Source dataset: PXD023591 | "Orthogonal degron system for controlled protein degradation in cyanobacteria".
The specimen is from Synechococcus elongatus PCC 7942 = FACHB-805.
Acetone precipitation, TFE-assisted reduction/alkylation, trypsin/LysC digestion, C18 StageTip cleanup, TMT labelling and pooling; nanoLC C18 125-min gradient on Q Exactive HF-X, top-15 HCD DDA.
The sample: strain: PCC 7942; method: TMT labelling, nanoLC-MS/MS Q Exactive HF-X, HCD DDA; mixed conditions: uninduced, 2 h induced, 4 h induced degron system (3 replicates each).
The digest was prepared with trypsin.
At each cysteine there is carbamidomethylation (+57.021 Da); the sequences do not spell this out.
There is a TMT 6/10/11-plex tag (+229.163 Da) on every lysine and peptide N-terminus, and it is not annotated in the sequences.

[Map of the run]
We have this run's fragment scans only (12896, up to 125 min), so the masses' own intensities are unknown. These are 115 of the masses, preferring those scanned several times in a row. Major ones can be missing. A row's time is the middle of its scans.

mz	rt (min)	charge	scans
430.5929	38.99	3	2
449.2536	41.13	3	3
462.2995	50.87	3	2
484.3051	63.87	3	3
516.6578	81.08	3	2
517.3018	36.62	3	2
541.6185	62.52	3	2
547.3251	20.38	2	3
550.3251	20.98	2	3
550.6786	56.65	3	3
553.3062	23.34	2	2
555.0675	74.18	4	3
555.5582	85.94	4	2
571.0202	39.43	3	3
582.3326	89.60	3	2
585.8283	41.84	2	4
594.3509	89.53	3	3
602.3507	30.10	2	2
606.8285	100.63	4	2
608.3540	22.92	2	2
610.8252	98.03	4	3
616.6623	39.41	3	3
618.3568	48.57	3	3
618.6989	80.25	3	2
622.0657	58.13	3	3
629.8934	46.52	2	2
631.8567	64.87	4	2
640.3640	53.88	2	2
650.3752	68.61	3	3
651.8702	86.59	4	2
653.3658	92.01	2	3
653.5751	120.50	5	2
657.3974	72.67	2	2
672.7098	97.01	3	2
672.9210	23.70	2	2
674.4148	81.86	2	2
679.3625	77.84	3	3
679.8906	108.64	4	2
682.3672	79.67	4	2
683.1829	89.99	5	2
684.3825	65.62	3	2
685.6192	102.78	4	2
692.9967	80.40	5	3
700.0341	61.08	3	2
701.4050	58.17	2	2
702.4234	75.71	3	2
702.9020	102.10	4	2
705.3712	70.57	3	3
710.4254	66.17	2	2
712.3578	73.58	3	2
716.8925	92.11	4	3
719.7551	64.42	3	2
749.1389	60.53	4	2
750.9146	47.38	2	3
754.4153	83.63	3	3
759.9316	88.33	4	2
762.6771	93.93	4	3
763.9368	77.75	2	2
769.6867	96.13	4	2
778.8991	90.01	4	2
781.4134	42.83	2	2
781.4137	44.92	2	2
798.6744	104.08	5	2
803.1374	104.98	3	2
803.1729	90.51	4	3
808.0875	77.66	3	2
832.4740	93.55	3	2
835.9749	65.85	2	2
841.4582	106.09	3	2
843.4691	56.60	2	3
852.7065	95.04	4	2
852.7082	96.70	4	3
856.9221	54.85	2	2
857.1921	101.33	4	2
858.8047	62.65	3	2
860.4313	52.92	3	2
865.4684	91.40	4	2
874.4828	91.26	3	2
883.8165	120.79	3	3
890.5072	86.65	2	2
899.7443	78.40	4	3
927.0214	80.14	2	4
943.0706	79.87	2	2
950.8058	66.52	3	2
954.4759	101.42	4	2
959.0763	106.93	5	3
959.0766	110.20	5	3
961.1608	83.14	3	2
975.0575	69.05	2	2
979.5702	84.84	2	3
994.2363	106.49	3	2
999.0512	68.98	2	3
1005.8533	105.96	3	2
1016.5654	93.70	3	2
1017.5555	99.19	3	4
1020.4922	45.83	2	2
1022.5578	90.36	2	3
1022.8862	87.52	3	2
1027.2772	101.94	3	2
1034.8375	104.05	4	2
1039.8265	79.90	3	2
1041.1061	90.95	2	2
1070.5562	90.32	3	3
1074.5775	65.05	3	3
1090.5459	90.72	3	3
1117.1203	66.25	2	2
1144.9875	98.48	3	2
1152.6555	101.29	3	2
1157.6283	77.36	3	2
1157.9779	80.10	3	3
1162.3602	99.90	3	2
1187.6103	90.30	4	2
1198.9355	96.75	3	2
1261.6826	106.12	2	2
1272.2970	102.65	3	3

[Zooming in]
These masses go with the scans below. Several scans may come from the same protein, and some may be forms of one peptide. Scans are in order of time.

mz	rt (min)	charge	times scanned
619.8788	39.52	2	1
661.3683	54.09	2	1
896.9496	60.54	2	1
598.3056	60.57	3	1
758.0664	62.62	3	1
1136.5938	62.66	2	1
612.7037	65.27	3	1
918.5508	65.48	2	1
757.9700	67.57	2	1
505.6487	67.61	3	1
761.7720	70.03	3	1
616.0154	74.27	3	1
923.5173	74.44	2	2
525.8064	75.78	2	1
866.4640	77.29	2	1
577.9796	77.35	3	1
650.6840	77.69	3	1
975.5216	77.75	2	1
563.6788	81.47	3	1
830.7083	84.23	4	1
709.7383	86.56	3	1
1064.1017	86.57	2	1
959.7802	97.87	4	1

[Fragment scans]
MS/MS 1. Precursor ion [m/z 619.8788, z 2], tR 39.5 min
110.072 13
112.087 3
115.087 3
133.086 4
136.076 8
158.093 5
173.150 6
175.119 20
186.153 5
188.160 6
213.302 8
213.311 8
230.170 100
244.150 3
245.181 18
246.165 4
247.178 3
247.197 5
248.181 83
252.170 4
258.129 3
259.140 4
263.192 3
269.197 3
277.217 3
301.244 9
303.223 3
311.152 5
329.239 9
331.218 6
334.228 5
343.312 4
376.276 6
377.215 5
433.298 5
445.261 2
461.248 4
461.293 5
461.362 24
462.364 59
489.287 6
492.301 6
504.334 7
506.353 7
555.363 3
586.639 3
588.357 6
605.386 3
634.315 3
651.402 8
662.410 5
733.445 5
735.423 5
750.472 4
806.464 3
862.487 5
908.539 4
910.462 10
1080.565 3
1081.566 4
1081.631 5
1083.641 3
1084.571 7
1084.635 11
Possible identities:
1. TGTVFAGK | 0.90
Fragment matches:
- 230.170: whole tag
- 303.223: a1
- 331.218: b1
- 376.276: y1
- 433.298: y2
- 461.293: a3
- 489.287: b3
- 504.334: y3
- 588.357: b4
- 651.402: y4
- 733.445: y5-NH3
- 735.423: b5
- 750.472: y5
- 806.464: b6
- 908.539: y7
Looks chimeric with: VYLGAETTR, 2+, precursor 619.85. Ions: y1 175.119, y3 377.215, b2 492.301, b3 605.386, y6 634.315, b4 662.410, b6 862.487, y8 910.462

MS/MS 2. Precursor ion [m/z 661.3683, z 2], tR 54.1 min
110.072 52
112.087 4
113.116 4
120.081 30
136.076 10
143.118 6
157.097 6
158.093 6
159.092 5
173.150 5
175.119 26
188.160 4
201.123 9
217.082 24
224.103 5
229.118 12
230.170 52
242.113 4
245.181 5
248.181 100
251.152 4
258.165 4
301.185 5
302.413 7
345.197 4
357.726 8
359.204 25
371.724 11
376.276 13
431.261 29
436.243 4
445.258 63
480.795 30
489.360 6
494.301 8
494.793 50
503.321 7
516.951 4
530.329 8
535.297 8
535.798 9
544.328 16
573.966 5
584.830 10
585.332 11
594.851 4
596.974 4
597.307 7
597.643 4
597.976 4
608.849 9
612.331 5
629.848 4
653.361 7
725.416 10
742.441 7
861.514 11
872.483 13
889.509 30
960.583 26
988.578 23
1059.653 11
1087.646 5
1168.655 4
Possible identities:
1. DRGALFVVES | 0.99
Fragment matches:
- 112.087: R-NH3 immonium
- 120.081: F immonium
- 217.082: y2-H2O
- 230.170: whole tag
- 345.197: b1
- 371.724: b5 2+
- 445.258: b6 2+
- 494.793: b7 2+
- 530.329: a3
- 544.328: b8 2+
- 608.849: b9 2+
- 612.331: b4-NH3
- 725.416: b5-NH3
- 742.441: b5
- 861.514: a6
- 872.483: b6-NH3
- 889.509: b6
- 960.583: a7
- 988.578: b7
- 1059.653: a8
- 1087.646: b8

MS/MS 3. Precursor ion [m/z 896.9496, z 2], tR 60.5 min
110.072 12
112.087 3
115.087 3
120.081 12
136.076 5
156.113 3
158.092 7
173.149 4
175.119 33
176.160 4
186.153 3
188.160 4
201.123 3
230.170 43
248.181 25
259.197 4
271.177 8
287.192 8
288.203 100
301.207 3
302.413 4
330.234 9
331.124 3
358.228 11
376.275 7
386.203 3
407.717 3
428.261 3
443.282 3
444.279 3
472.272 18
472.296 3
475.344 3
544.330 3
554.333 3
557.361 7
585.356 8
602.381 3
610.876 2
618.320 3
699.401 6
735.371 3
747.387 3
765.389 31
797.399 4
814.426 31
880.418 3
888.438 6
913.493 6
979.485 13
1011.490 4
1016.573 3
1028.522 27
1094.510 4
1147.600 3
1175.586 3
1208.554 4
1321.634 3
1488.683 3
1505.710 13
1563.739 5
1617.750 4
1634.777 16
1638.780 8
Possible identities:
1. GANLNDVDFSGADLR | 0.99
Fragment matches:
- 112.087: R-NH3 immonium
- 120.081: F immonium
- 158.092: y1-NH3
- 175.119: y1
- 230.170: whole tag
- 259.197: a1
- 271.177: y2-NH3
- 287.192: b1
- 288.203: y2
- 330.234: a2
- 331.124: int(SGAD)
- 358.228: b2
- 386.203: y3-NH3
- 444.279: a3
- 472.272: b3
- 557.361: a4
- 585.356: b4
- 618.320: y6
- 699.401: b5
- 765.389: y7
- 797.399: b6-NH3
- 814.426: b6
- 880.418: y8
- 888.438: precursor-NH3 2+
- 913.493: b7
- 979.485: y9
- 1011.490: b8-NH3
- 1028.522: b8
- 1094.510: y10
- 1147.600: a9
- 1175.586: b9
- 1208.554: y11
- 1321.634: y12
- 1488.683: b13-NH3
- 1505.710: b13

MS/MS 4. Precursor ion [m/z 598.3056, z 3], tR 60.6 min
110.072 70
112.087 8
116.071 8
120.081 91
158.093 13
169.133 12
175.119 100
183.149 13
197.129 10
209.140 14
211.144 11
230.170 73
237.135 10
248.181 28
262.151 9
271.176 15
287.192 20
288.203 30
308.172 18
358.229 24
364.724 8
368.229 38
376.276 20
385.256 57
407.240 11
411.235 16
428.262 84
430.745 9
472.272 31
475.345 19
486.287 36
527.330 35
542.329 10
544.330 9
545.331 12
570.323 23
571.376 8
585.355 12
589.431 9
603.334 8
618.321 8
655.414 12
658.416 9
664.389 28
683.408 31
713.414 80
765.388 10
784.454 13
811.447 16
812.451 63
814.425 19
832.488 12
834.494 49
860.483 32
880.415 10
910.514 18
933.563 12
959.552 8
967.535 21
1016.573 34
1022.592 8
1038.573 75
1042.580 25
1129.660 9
Same neutral mass as scan 3, at another charge and at about the same time. The peaks in common include scan 3's b3, b4, b6, y1, y2, y6, y7 and y8.
Possible identities:
1. GANLNDVDFSGADLR | 0.99
Fragment matches:
- 112.087: R-NH3 immonium
- 120.081: F immonium
- 158.093: y1-NH3
- 175.119: y1
- 230.170: whole tag
- 271.176: y2-NH3
- 287.192: b1
- 288.203: y2
- 358.229: b2
- 472.272: b3
- 585.355: b4
- 618.321: y6
- 765.388: y7
- 814.425: b6
- 880.415: y8
Looks chimeric with: QAGLNFVGLHVPVGR, 3+, precursor 598.35. Ions: y4 428.262, b3 486.287, y5 527.330, y6 664.389, b5 713.414, y8 834.494, b6 860.483, y9 933.563, b7 959.552, b8 1016.573, b9 1129.660

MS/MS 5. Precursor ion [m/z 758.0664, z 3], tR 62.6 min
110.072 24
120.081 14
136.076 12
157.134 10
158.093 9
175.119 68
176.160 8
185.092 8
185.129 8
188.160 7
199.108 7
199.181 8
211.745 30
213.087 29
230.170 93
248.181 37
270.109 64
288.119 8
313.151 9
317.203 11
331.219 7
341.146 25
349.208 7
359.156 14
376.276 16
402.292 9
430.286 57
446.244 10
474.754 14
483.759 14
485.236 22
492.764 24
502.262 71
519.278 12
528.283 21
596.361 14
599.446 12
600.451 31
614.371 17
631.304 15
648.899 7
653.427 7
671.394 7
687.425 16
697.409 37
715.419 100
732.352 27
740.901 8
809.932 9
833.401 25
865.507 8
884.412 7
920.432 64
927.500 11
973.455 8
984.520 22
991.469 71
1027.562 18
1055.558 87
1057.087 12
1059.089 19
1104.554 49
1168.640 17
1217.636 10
Possible identities:
1. SLPSTPDGAILASTTEPTER | 0.99
Fragment matches:
- 157.134: int(AI-CO)
- 158.093: y1-NH3
- 175.119: y1
- 185.092: int(PS)
- 185.129: int(AI)
- 199.108: int(TP)
- 213.087: int(PD)
- 230.170: whole tag
- 270.109: int(PDG)
- 317.203: b1
- 341.146: int(PDGA)
- 402.292: a2
- 430.286: b2
- 485.236: y4-NH3
- 502.262: y4
- 596.361: b4-H2O
- 614.371: b4
- 631.304: y5
- 687.425: a5
- 697.409: b5-H2O
- 715.419: b5
- 732.352: y6
- 833.401: y7
- 920.432: y8
- 927.500: b7
- 973.455: y9-H2O
- 984.520: b8
- 991.469: y9
- 1027.562: a9
- 1055.558: b9
- 1104.554: y10
- 1168.640: b10
- 1217.636: y11

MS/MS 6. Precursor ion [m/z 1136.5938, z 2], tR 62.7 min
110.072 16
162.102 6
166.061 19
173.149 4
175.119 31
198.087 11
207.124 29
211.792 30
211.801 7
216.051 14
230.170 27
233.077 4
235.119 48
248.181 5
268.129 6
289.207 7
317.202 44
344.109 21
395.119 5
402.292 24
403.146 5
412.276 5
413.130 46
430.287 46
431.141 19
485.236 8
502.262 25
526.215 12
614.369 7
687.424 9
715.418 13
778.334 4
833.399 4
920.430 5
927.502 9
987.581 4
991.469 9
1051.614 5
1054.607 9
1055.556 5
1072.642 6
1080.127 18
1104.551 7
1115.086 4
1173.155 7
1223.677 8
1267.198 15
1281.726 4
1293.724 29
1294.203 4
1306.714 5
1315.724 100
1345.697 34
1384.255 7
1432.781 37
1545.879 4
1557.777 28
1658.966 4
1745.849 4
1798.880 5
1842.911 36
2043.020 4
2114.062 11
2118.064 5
Same neutral mass as scan 5, at another charge and at about the same time. Shared peaks include that scan's b7, b9, y1, y4, y7, y8, y9 and y10.
Possible identities:
1. SLPSTPDGAILASTTEPTER | 0.99
Fragment matches:
- 175.119: y1
- 230.170: whole tag
- 289.207: a1
- 317.202: b1
- 402.292: a2
- 412.276: b2-H2O
- 430.287: b2
- 485.236: y4-NH3
- 502.262: y4
- 614.369: b4
- 687.424: a5
- 715.418: b5
- 833.399: y7
- 920.430: y8
- 927.502: b7
- 991.469: y9
- 1055.556: b9
- 1104.551: y10
- 1281.726: b11
- 1345.697: y13
- 1557.777: y15
- 1745.849: y17
- 1842.911: y18

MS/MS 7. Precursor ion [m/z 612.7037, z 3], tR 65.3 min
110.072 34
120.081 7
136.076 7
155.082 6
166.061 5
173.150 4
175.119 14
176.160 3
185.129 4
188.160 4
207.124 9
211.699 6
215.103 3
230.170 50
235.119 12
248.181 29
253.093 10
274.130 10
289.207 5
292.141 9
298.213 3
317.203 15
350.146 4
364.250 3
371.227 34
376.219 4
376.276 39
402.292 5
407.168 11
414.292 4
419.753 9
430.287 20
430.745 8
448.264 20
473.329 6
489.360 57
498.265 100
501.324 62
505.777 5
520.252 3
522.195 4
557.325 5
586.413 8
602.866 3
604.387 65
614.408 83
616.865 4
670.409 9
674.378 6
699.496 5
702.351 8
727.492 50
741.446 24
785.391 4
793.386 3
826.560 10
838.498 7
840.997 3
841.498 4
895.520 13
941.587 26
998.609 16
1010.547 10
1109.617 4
Possible identities:
1. SLALLVDGPHDLK | 0.99
Fragment matches:
- 110.072: H immonium
- 155.082: int(GP)
- 185.129: int(LA)
- 207.124: int(PH-CO)
- 215.103: int(VD)
- 230.170: whole tag
- 235.119: int(PH)
- 253.093: int(HD)
- 289.207: a1
- 292.141: int(GPH)
- 298.213: int(LAL)
- 317.203: b1
- 350.146: int(PHD)
- 371.227: y4 2+
- 376.276: y1
- 402.292: a2
- 407.168: int(DGPH)
- 419.753: y5 2+
- 430.287: b2
- 448.264: y6 2+
- 473.329: a3
- 489.360: y2
- 501.324: b3
- 505.777: y7 2+
- 586.413: a4
- 604.387: y3
- 614.408: b4
- 616.865: b10 2+
- 674.378: b11 2+
- 699.496: a5
- 727.492: b5
- 741.446: y4
- 826.560: b6
- 838.498: y5
- 895.520: y6
- 941.587: b7
- 998.609: b8
- 1010.547: y7
- 1109.617: y8

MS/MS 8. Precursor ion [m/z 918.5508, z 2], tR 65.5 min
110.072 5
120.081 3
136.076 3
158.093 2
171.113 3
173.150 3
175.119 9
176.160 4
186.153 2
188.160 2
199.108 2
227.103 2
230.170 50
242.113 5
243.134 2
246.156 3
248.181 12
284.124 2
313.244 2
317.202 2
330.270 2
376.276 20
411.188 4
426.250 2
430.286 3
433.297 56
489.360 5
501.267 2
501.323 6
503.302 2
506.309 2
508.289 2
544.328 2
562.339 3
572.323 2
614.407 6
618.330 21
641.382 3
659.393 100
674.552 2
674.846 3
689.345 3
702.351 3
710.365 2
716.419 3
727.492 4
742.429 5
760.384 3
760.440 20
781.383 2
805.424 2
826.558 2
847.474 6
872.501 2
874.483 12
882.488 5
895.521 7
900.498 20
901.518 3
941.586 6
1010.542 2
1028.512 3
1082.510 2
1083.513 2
Same neutral mass as scan 7, at another charge and at about the same time. Recurring here: that scan's b4, b5, b6, b7, y1, y2, y6 and y7.
Possible identities:
1. SLALLVDGPHDLK | 0.99
Fragment matches:
- 110.072: H immonium
- 230.170: whole tag
- 317.202: b1
- 376.276: y1
- 430.286: b2
- 489.360: y2
- 501.323: b3
- 614.407: b4
- 659.393: y10-H2O 2+
- 727.492: b5
- 826.558: b6
- 895.521: y6
- 941.586: b7
- 1010.542: y7

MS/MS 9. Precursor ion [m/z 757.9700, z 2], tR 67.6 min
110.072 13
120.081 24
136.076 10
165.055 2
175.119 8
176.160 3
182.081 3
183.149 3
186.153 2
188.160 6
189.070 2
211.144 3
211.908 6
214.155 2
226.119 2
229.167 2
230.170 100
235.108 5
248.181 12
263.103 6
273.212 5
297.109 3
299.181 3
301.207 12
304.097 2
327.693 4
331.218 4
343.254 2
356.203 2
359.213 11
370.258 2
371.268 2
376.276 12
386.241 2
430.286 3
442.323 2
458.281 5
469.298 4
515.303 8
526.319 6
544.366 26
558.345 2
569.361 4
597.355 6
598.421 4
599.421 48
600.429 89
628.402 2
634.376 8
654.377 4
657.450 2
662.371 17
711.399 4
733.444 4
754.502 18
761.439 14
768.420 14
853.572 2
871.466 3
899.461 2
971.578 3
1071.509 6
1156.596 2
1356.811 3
Possible identities:
1. EVGFVPLPAK | 0.99
Fragment matches:
- 120.081: F immonium
- 230.170: whole tag
- 331.218: a1
- 359.213: b1
- 376.276: y1
- 430.286: a2
- 458.281: b2
- 515.303: b3
- 544.366: y3
- 634.376: a4
- 657.450: y4
- 662.371: b4
- 733.444: a5
- 754.502: y5
- 761.439: b5
- 853.572: y6
- 971.578: b7

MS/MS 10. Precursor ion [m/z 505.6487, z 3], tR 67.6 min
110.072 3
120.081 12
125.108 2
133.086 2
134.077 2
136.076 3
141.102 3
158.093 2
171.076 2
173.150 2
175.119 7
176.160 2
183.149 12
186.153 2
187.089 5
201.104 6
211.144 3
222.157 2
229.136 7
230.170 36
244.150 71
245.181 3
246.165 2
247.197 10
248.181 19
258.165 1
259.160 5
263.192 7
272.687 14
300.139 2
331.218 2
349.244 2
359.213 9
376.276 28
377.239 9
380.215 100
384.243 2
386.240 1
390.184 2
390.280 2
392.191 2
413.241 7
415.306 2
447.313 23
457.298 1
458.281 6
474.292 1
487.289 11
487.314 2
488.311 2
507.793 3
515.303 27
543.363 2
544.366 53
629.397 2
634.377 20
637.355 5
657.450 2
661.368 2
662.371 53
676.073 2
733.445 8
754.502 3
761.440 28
Same neutral mass as scan 9, at another charge and at about the same time. The peaks in common include that scan's b2, b3, b4, b5, y1, y3, y4 and y5.
Possible identities:
1. EVGFVPLPAK | 0.99
Fragment matches:
- 120.081: F immonium
- 230.170: whole tag
- 272.687: y3 2+
- 331.218: a1
- 359.213: b1
- 376.276: y1
- 447.313: y2
- 458.281: b2
- 515.303: b3
- 544.366: y3
- 634.377: a4
- 657.450: y4
- 662.371: b4
- 733.445: a5
- 754.502: y5
- 761.440: b5

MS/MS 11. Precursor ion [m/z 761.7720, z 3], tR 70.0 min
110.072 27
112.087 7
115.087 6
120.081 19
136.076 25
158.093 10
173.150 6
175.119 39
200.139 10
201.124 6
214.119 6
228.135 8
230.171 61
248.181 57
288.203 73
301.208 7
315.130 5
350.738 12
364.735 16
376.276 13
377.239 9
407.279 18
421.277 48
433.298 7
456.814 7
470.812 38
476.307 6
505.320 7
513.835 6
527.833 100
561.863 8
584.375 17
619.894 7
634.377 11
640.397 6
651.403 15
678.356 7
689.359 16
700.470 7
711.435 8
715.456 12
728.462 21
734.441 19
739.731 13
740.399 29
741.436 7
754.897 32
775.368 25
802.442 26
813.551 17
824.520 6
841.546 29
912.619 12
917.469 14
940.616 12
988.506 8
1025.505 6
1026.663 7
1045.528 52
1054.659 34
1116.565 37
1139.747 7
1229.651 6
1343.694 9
Possible identities:
1. RASLALVNLAGADLSQADLR | 0.99
Fragment matches:
- 112.087: R-NH3 immonium
- 158.093: y1-NH3
- 175.119: y1
- 200.139: int(NL-CO)
- 201.124: int(SL)
- 214.119: int(VN)
- 228.135: int(NL)
- 230.171: whole tag
- 288.203: y2
- 315.130: int(QAD)
- 364.735: b5 2+
- 421.277: b6 2+
- 470.812: b7 2+
- 527.833: b8 2+
- 584.375: b9 2+
- 619.894: b10 2+
- 640.397: b4-NH3
- 689.359: y6
- 700.470: a5
- 711.435: b5-NH3
- 728.462: b5
- 741.436: b13 2+
- 802.442: y7
- 813.551: a6
- 824.520: b6-NH3
- 841.546: b6
- 912.619: a7
- 917.469: y8
- 940.616: b7
- 988.506: y9
- 1026.663: a8
- 1045.528: y10
- 1054.659: b8
- 1116.565: y11
- 1229.651: y12
- 1343.694: y13

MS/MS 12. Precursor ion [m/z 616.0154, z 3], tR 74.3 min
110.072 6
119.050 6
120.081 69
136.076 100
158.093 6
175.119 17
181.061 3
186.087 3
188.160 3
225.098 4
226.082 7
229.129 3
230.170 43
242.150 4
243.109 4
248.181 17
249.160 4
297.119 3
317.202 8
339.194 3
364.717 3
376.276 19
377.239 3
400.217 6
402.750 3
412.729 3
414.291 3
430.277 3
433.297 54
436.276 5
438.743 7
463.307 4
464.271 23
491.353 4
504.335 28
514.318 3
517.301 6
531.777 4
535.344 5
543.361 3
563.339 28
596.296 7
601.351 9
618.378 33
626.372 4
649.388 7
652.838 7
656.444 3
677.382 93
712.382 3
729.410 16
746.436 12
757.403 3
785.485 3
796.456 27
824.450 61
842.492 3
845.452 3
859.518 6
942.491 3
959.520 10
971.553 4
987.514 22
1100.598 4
Possible identities:
1. SFVNFYLQNAGK | 0.99
Fragment matches:
- 120.081: F immonium
- 136.076: Y immonium
- 158.093: int(NA-CO)
- 186.087: int(NA)
- 230.170: whole tag
- 242.150: int(LQ)
- 243.109: int(QN)
- 317.202: b1
- 376.276: y1
- 433.297: y2
- 436.276: a2
- 464.271: b2
- 504.335: y3
- 535.344: a3
- 563.339: b3
- 601.351: y4-NH3
- 618.378: y4
- 649.388: a4
- 677.382: b4
- 729.410: y5-NH3
- 746.436: y5
- 796.456: a5
- 824.450: b5
- 842.492: y6-NH3
- 859.518: y6
- 959.520: a6
- 987.514: b6
- 1100.598: b7

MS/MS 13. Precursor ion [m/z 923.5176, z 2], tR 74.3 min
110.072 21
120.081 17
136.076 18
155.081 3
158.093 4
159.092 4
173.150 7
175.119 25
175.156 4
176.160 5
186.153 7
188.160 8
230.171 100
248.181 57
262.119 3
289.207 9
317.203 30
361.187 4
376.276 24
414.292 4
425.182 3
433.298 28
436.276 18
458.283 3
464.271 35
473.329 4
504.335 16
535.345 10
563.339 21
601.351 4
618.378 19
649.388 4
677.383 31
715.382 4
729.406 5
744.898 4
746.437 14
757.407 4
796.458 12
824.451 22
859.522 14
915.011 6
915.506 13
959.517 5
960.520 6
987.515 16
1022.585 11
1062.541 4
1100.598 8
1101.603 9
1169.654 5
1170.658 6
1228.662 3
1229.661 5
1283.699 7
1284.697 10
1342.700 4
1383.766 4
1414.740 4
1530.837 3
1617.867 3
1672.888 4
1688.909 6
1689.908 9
The same neutral mass as scan 12, in a different charge state and at about the same time. The peaks in common include that scan's b6, b7, y1, y2, y3, y4, y5 and y6.
Possible identities:
1. SFVNFYLQNAGK | 0.99
Fragment matches:
- 120.081: F immonium
- 136.076: Y immonium
- 230.171: whole tag
- 262.119: int(NF)
- 289.207: a1
- 317.203: b1
- 361.187: int(FVN)
- 376.276: y1
- 425.182: int(NFY)
- 433.298: y2
- 436.276: a2
- 464.271: b2
- 504.335: y3
- 535.345: a3
- 563.339: b3
- 601.351: y4-NH3
- 618.378: y4
- 649.388: a4
- 677.383: b4
- 729.406: y5-NH3
- 746.437: y5
- 796.458: a5
- 824.451: b5
- 859.522: y6
- 915.011: precursor-NH3 2+
- 959.517: a6
- 960.520: a6 13C
- 987.515: b6
- 1022.585: y7
- 1100.598: b7
- 1101.603: b7 13C
- 1169.654: y8
- 1170.658: y8 13C
- 1228.662: b8
- 1229.661: b8 13C
- 1283.699: y9
- 1284.697: y9 13C
- 1342.700: b9

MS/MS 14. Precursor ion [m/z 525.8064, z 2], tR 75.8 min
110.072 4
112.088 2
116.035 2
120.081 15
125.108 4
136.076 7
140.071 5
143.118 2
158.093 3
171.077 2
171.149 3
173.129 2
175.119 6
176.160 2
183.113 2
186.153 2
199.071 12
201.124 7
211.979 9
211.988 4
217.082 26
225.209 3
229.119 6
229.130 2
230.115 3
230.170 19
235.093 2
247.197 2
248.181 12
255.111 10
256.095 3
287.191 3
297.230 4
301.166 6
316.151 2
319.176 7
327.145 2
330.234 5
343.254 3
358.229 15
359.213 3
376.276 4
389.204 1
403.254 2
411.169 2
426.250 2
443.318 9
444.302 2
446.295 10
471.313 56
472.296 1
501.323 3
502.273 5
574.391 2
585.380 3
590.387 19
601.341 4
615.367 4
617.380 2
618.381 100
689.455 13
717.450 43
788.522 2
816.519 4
Against scan 2, this peptide measures about 271.12 Da lighter. Moved by the same mass: that scan's b5 to 471.313 (b3 here), b6 to 618.381 (b4 here), b7 to 717.450 (b5 here), b8 to 816.519 (b6 here).
Possible identities:
1. GALFVVES | 0.99
Fragment matches:
- 120.081: F immonium
- 201.124: int(VE-CO)
- 217.082: y2-H2O
- 229.119: int(VE)
- 230.170: whole tag
- 235.093: y2
- 287.191: b1
- 316.151: y3-H2O
- 330.234: a2
- 358.229: b2
- 443.318: a3
- 471.313: b3
- 590.387: a4
- 618.381: b4
- 689.455: a5
- 717.450: b5
- 788.522: a6
- 816.519: b6

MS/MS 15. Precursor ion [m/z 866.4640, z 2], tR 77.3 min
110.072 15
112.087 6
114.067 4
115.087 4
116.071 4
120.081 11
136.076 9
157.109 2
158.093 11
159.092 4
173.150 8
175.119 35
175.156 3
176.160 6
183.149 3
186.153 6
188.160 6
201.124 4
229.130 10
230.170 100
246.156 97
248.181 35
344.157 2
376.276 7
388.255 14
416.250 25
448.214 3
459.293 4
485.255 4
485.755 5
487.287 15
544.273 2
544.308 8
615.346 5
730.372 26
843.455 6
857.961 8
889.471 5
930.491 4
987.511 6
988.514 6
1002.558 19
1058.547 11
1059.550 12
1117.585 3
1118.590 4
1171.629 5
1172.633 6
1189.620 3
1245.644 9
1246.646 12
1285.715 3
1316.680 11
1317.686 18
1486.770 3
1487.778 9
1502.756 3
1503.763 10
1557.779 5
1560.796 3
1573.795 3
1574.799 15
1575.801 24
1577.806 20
Possible identities:
1. WAGADLSGALLSDAR | 0.99
Fragment matches:
- 112.087: R-NH3 immonium
- 157.109: y1-H2O
- 158.093: y1-NH3
- 159.092: W immonium
- 175.119: y1
- 201.124: int(LS)
- 229.130: y2-NH3
- 230.170: whole tag
- 246.156: y2
- 344.157: y3-NH3
- 388.255: a1
- 416.250: b1
- 448.214: y4
- 459.293: a2
- 487.287: b2
- 544.273: y5-NH3
- 544.308: b3
- 615.346: b4
- 730.372: b5
- 843.455: b6
- 889.471: y9
- 930.491: b7
- 987.511: b8
- 988.514: b8 13C
- 1002.558: y10
- 1058.547: b9
- 1059.550: b9 13C
- 1117.585: y11
- 1171.629: b10
- 1172.633: b10 13C
- 1245.644: y13
- 1246.646: y13 13C
- 1316.680: y14
- 1486.770: b13

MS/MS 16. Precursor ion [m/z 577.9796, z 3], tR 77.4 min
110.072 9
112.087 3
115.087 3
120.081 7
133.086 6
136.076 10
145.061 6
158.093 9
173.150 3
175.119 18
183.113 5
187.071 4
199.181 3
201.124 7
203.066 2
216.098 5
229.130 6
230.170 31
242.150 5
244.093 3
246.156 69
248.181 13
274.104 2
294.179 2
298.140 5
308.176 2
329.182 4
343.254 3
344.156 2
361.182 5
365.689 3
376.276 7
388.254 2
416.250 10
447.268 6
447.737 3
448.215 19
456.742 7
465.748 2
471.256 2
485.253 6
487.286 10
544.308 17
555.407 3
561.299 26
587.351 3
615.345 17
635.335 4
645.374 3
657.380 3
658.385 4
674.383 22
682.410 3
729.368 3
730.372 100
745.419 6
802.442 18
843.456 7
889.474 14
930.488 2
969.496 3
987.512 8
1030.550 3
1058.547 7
The same neutral mass as scan 15, at another charge and at about the same time. Shared peaks include that scan's b6, b7, b8, b9, y1, y2, y4 and y9.
Possible identities:
1. WAGADLSGALLSDAR | 0.99
Fragment matches:
- 112.087: R-NH3 immonium
- 145.061: int(SG)
- 158.093: y1-NH3
- 175.119: y1
- 183.113: int(LS-H2O)
- 187.071: int(AD)
- 201.124: int(LS)
- 203.066: int(SD)
- 216.098: y4-NH3 2+
- 229.130: y2-NH3
- 230.170: whole tag
- 242.150: int(GAL)
- 244.093: int(GAD)
- 246.156: y2
- 274.104: int(SDA)
- 329.182: y6-NH3 2+
- 344.156: y3-NH3
- 361.182: y3
- 388.254: a1
- 416.250: b1
- 448.215: y4
- 487.286: b2
- 544.308: b3
- 561.299: y5
- 587.351: a4
- 615.345: b4
- 674.383: y6
- 730.372: b5
- 745.419: y7
- 802.442: y8
- 843.456: b6
- 889.474: y9
- 930.488: b7
- 969.496: b8-H2O
- 987.512: b8
- 1030.550: a9
- 1058.547: b9

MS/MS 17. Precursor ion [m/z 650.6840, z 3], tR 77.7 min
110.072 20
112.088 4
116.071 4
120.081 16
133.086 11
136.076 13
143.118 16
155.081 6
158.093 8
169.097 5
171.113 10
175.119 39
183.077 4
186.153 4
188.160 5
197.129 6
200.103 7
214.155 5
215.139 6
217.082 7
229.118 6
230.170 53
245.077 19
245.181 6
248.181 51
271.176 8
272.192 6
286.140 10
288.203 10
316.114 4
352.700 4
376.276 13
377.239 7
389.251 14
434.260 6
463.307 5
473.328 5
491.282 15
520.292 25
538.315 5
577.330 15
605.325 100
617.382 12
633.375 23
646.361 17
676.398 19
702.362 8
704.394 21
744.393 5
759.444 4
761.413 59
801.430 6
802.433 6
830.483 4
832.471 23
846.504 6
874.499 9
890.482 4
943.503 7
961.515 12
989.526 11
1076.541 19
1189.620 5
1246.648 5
Possible identities:
1. FGGNVGLDEAQIMTLR | 0.99
Fragment matches:
- 112.088: R-NH3 immonium
- 120.081: F immonium
- 143.118: int(GL-CO)
- 158.093: y1-NH3
- 171.113: int(GL)
- 175.119: y1
- 197.129: int(TL-H2O)
- 200.103: int(AQ)
- 215.139: int(TL)
- 217.082: int(DE-CO)
- 229.118: int(LD)
- 230.170: whole tag
- 245.077: int(DE)
- 271.176: y2-NH3
- 286.140: int(GLD)
- 288.203: y2
- 316.114: int(DEA)
- 377.239: b1
- 389.251: y3
- 434.260: b2
- 491.282: b3
- 520.292: y4
- 577.330: a4
- 605.325: b4
- 633.375: y5
- 676.398: a5
- 704.394: b5
- 744.393: b6-NH3
- 761.413: b6
- 832.471: y7
- 846.504: a7
- 874.499: b7
- 943.503: y8-H2O
- 961.515: y8
- 989.526: b8
- 1076.541: y9
- 1246.648: y11

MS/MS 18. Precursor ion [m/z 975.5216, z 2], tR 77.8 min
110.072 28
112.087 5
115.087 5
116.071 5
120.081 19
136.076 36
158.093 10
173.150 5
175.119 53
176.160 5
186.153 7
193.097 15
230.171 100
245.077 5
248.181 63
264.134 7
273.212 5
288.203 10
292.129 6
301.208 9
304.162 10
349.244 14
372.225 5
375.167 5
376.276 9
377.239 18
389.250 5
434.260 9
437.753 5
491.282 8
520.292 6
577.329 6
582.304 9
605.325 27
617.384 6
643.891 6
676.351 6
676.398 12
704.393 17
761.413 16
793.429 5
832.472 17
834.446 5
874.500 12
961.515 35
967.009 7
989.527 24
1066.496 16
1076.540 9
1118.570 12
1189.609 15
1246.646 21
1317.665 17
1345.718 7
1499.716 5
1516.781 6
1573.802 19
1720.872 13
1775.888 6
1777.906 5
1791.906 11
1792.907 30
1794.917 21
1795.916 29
Same neutral mass as scan 17, at another charge and at about the same time. The peaks in common include that scan's y1, y2, y3, y4, y7, y8, y9 and y11.
Possible identities:
1. FGGNVGLDEAQIMTLR | 0.99
Fragment matches:
- 112.087: R-NH3 immonium
- 120.081: F immonium
- 158.093: y1-NH3
- 175.119: y1
- 230.171: whole tag
- 245.077: int(DE)
- 288.203: y2
- 349.244: a1
- 372.225: y3-NH3
- 377.239: b1
- 389.250: y3
- 434.260: b2
- 491.282: b3
- 520.292: y4
- 577.329: a4
- 605.325: b4
- 676.398: a5
- 704.393: b5
- 761.413: b6
- 832.472: y7
- 874.500: b7
- 961.515: y8
- 967.009: precursor-NH3 2+
- 989.527: b8
- 1076.540: y9
- 1118.570: b9
- 1189.609: b10
- 1246.646: y11
- 1317.665: b11
- 1345.718: y12
- 1516.781: y14
- 1573.802: y15

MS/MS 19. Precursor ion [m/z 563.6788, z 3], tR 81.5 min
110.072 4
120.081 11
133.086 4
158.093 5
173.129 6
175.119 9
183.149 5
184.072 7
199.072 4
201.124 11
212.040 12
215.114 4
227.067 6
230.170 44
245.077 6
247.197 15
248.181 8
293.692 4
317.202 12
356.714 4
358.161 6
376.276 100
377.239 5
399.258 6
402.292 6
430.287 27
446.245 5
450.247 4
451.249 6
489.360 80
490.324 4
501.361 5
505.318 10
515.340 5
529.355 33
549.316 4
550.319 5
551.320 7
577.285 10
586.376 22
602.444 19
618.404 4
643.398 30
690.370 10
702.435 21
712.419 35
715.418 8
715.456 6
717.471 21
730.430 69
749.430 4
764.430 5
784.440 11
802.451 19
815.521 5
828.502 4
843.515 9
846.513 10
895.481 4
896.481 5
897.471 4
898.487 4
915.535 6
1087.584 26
Possible identities:
1. SLVGGSIEDLLK | 0.99
Fragment matches:
- 173.129: int(SI-CO)
- 201.124: int(SI)
- 227.067: int(ED-H2O)
- 230.170: whole tag
- 245.077: int(ED)
- 317.202: b1
- 358.161: int(IED)
- 376.276: y1
- 402.292: a2
- 430.287: b2
- 489.360: y2
- 501.361: a3
- 529.355: b3
- 586.376: b4
- 602.444: y3
- 643.398: b5
- 702.435: a6
- 712.419: b6-H2O
- 717.471: y4
- 730.430: b6
- 815.521: a7
- 828.502: y5-H2O
- 843.515: b7
- 846.513: y5
- 1087.584: b9
Looks chimeric with: SEMLLTMADCGVPIEK, 4+, precursor 563.80. Ions: b2 446.245, y2 505.318, b3 577.285, y3 618.404, b4 690.370, y4 715.456

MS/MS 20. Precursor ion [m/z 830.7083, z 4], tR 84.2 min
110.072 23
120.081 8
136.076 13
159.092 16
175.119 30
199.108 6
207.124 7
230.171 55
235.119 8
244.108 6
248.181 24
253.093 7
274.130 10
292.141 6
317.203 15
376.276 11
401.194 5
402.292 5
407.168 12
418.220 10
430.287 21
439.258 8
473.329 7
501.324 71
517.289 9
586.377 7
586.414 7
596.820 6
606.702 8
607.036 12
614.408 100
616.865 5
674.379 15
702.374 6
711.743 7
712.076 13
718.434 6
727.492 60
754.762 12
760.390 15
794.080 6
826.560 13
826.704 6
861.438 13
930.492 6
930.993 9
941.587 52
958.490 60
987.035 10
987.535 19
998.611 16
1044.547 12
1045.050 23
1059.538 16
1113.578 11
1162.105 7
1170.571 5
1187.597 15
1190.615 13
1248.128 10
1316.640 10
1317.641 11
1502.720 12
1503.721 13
Relative to scan 7, the neutral mass is about 1483.71 Da heavier. Recurring here: that scan's b3, b4, b5, b6, b7, b8, b10 2+ and b11 2+.
Possible identities:
1. SLALLVDGPHDLKWEQTPTGWVGWR | 0.99
Fragment matches:
- 110.072: H immonium
- 159.092: W immonium
- 175.119: y1
- 199.108: int(TP)
- 207.124: int(PH-CO)
- 230.171: whole tag
- 235.119: int(PH)
- 244.108: int(GW)
- 253.093: int(HD)
- 292.141: int(GPH)
- 317.203: b1
- 401.194: y3-NH3
- 402.292: a2
- 407.168: int(DGPH)
- 418.220: y3
- 430.287: b2
- 473.329: a3
- 501.324: b3
- 517.289: y4
- 586.377: int(DLK)
- 586.414: a4
- 606.702: b13 3+
- 607.036: b13 3+ 13C
- 614.408: b4
- 616.865: b10 2+
- 674.379: b11 2+
- 711.743: b15 3+
- 712.076: b15 3+ 13C
- 727.492: b5
- 760.390: y6
- 826.560: b6
- 861.438: y7
- 930.492: y13 2+
- 930.993: y13 2+ 13C
- 941.587: b7
- 958.490: y8
- 987.035: y14 2+
- 987.535: y14 2+ 13C
- 998.611: b8
- 1044.547: y15 2+
- 1045.050: y15 2+ 13C
- 1059.538: y9
- 1170.571: y10-NH3
- 1187.597: y10
- 1316.640: y11
- 1317.641: y11 13C
- 1502.720: y12
- 1503.721: y12 13C

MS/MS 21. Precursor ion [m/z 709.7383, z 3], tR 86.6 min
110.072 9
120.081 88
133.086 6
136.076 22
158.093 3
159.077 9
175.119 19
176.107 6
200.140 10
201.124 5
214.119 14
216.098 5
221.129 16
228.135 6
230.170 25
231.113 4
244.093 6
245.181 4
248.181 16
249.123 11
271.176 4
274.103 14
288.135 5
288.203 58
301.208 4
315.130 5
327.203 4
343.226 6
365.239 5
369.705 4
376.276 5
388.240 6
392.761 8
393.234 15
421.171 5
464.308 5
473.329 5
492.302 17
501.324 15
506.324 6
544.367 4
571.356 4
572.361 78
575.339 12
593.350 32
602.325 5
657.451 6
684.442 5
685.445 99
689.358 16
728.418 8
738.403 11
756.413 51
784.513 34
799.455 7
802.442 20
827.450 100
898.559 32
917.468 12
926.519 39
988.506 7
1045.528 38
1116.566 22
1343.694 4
Relative to scan 11, this peptide measures about 156.10 Da lighter. Recurring here: that scan's y2, y6, y7, y8, y9, y10, y11 and y13. Moved by the same mass: scan 11's b5 to 572.361 (b4 here), b6 to 685.445 (b5 here), b7 to 784.513 (b6 here), b8 to 898.559 (b7 here).
Possible identities:
1. ASLALVNLAGADLSQADLR | 0.99
Fragment matches:
- 158.093: y1-NH3
- 175.119: y1
- 200.140: int(NL-CO)
- 201.124: int(SL)
- 214.119: int(VN)
- 216.098: int(SQ)
- 228.135: int(NL)
- 230.170: whole tag
- 244.093: int(GAD)
- 271.176: y2-NH3
- 288.203: y2
- 301.208: b1
- 315.130: int(QAD)
- 327.203: int(LVN)
- 388.240: b2
- 473.329: a3
- 501.324: b3
- 544.367: a4
- 572.361: b4
- 602.325: y5
- 657.451: a5
- 685.445: b5
- 689.358: y6
- 784.513: b6
- 802.442: y7
- 898.559: b7
- 917.468: y8
- 988.506: y9
- 1045.528: y10
- 1116.566: y11
- 1343.694: y13

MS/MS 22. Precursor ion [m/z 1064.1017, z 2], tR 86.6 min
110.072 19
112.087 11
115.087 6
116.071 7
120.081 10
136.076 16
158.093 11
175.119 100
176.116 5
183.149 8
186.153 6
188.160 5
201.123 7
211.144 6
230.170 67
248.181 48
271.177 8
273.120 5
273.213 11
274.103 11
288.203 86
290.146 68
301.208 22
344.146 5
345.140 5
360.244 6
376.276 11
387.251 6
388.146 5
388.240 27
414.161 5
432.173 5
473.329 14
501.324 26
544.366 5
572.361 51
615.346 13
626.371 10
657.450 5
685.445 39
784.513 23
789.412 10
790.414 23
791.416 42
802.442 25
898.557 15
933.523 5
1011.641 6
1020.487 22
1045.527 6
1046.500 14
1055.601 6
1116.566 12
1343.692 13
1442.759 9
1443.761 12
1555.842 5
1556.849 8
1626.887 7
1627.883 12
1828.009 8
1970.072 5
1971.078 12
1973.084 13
Same neutral mass as scan 21, in a different charge state and at about the same time. Recurring here: scan 21's b6, b7, y1, y2, y7, y10, y11 and y13.
Possible identities:
1. ASLALVNLAGADLSQADLR | 0.99
Fragment matches:
- 112.087: R-NH3 immonium
- 158.093: y1-NH3
- 175.119: y1
- 201.123: int(SL)
- 230.170: whole tag
- 271.177: y2-NH3
- 273.213: a1
- 288.203: y2
- 301.208: b1
- 360.244: a2
- 388.240: b2
- 473.329: a3
- 501.324: b3
- 544.366: a4
- 572.361: b4
- 657.450: a5
- 685.445: b5
- 784.513: b6
- 802.442: y7
- 898.557: b7
- 1011.641: b8
- 1045.527: y10
- 1116.566: y11
- 1343.692: y13
- 1442.759: y14
- 1443.761: y14 13C
- 1555.842: y15
- 1556.849: y15 13C
- 1626.887: y16
- 1627.883: y16 13C

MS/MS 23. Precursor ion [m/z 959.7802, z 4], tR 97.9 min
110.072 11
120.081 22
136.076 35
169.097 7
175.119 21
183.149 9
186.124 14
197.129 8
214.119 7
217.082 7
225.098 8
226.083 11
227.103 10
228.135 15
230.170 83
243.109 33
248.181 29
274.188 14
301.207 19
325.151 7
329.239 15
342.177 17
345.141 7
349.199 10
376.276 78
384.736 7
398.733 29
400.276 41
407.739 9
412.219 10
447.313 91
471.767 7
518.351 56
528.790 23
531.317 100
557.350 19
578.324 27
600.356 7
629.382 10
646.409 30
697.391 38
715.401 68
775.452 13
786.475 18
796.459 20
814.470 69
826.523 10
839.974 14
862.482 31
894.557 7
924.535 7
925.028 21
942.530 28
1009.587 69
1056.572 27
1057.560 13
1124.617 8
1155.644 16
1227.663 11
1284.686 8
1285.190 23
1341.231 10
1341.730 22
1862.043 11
Possible identities:
1. AVMPSVQNVLNGTYDPLARPVFIYVSEQAAK | 0.99
Fragment matches:
- 120.081: F immonium
- 136.076: Y immonium
- 186.124: int(NV-CO)
- 197.129: int(PV)
- 214.119: int(NV)
- 217.082: int(SE)
- 228.135: int(VQ)
- 230.170: whole tag
- 243.109: int(QN)
- 301.207: b1
- 342.177: int(VQN)
- 345.141: int(SEQ)
- 376.276: y1
- 400.276: b2
- 412.219: int(PSVQ)
- 447.313: y2
- 518.351: y3
- 531.317: b3
- 629.382: y4-NH3
- 646.409: y4
- 697.391: b5-H2O
- 715.401: b5
- 775.452: y5
- 786.475: a6
- 796.459: b6-H2O
- 814.470: b6
- 862.482: y6
- 942.530: b7
- 1009.587: y16 2+
- 1056.572: b8
- 1124.617: y8
- 1155.644: b9
- 1227.663: y20 2+
- 1284.686: y21 2+
- 1285.190: y21 2+ 13C
- 1341.231: y22 2+
- 1341.730: y22 2+ 13C

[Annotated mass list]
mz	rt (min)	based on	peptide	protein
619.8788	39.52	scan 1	TGTVFAGK	sphX
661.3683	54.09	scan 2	DRGALFVVES	Pentapeptide repeat (Q31R72)
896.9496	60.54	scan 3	GANLNDVDFSGADLR	Pentapeptide repeat (Q31R72)
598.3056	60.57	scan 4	GANLNDVDFSGADLR	Pentapeptide repeat (Q31R72)
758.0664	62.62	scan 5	SLPSTPDGAILASTTEPTER	Pentapeptide repeat (Q31R72)
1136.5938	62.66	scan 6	SLPSTPDGAILASTTEPTER	Pentapeptide repeat (Q31R72)
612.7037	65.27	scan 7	SLALLVDGPHDLK	Pentapeptide repeat (Q31R72)
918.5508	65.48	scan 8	SLALLVDGPHDLK	Pentapeptide repeat (Q31R72)
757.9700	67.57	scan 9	EVGFVPLPAK	sphX
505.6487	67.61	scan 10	EVGFVPLPAK	sphX
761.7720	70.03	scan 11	RASLALVNLAGADLSQADLR	Pentapeptide repeat (Q31R72)
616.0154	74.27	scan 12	SFVNFYLQNAGK	sphX
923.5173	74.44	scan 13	SFVNFYLQNAGK	sphX
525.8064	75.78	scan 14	GALFVVES	Pentapeptide repeat (Q31R72)
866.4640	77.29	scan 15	WAGADLSGALLSDAR	Pentapeptide repeat (Q31R72)
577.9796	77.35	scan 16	WAGADLSGALLSDAR	Pentapeptide repeat (Q31R72)
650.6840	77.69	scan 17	FGGNVGLDEAQIMTLR	Pentapeptide repeat (Q31R72)
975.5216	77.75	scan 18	FGGNVGLDEAQIMTLR	Pentapeptide repeat (Q31R72)
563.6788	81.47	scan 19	SLVGGSIEDLLK	sphX
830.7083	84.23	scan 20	SLALLVDGPHDLKWEQTPTGWVGWR	Pentapeptide repeat (Q31R72)
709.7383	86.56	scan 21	ASLALVNLAGADLSQADLR	Pentapeptide repeat (Q31R72)
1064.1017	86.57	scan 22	ASLALVNLAGADLSQADLR	Pentapeptide repeat (Q31R72)
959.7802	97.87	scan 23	AVMPSVQNVLNGTYDPLARPVFIYVSEQAAK	sphX

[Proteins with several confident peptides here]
- Scans 1, 9, 10, 12, 13, 19 and 23: 5 peptides of Protein SphX (sphX, P39665). These scans cover residues 239-269, 275-286, 290-299 and 313-332 of its 337 residues.
- Scans 2, 3, 4, 5, 6, 7, 8, 11, 14, 15, 16, 17, 18, 20, 21 and 22: 10 peptides of Pentapeptide repeat (Synpcc7942_0415, Q31R72). These scans cover residues 57-81, 143-162, 222-236, 240-254, 262-281 and 300-325 of its 325 residues.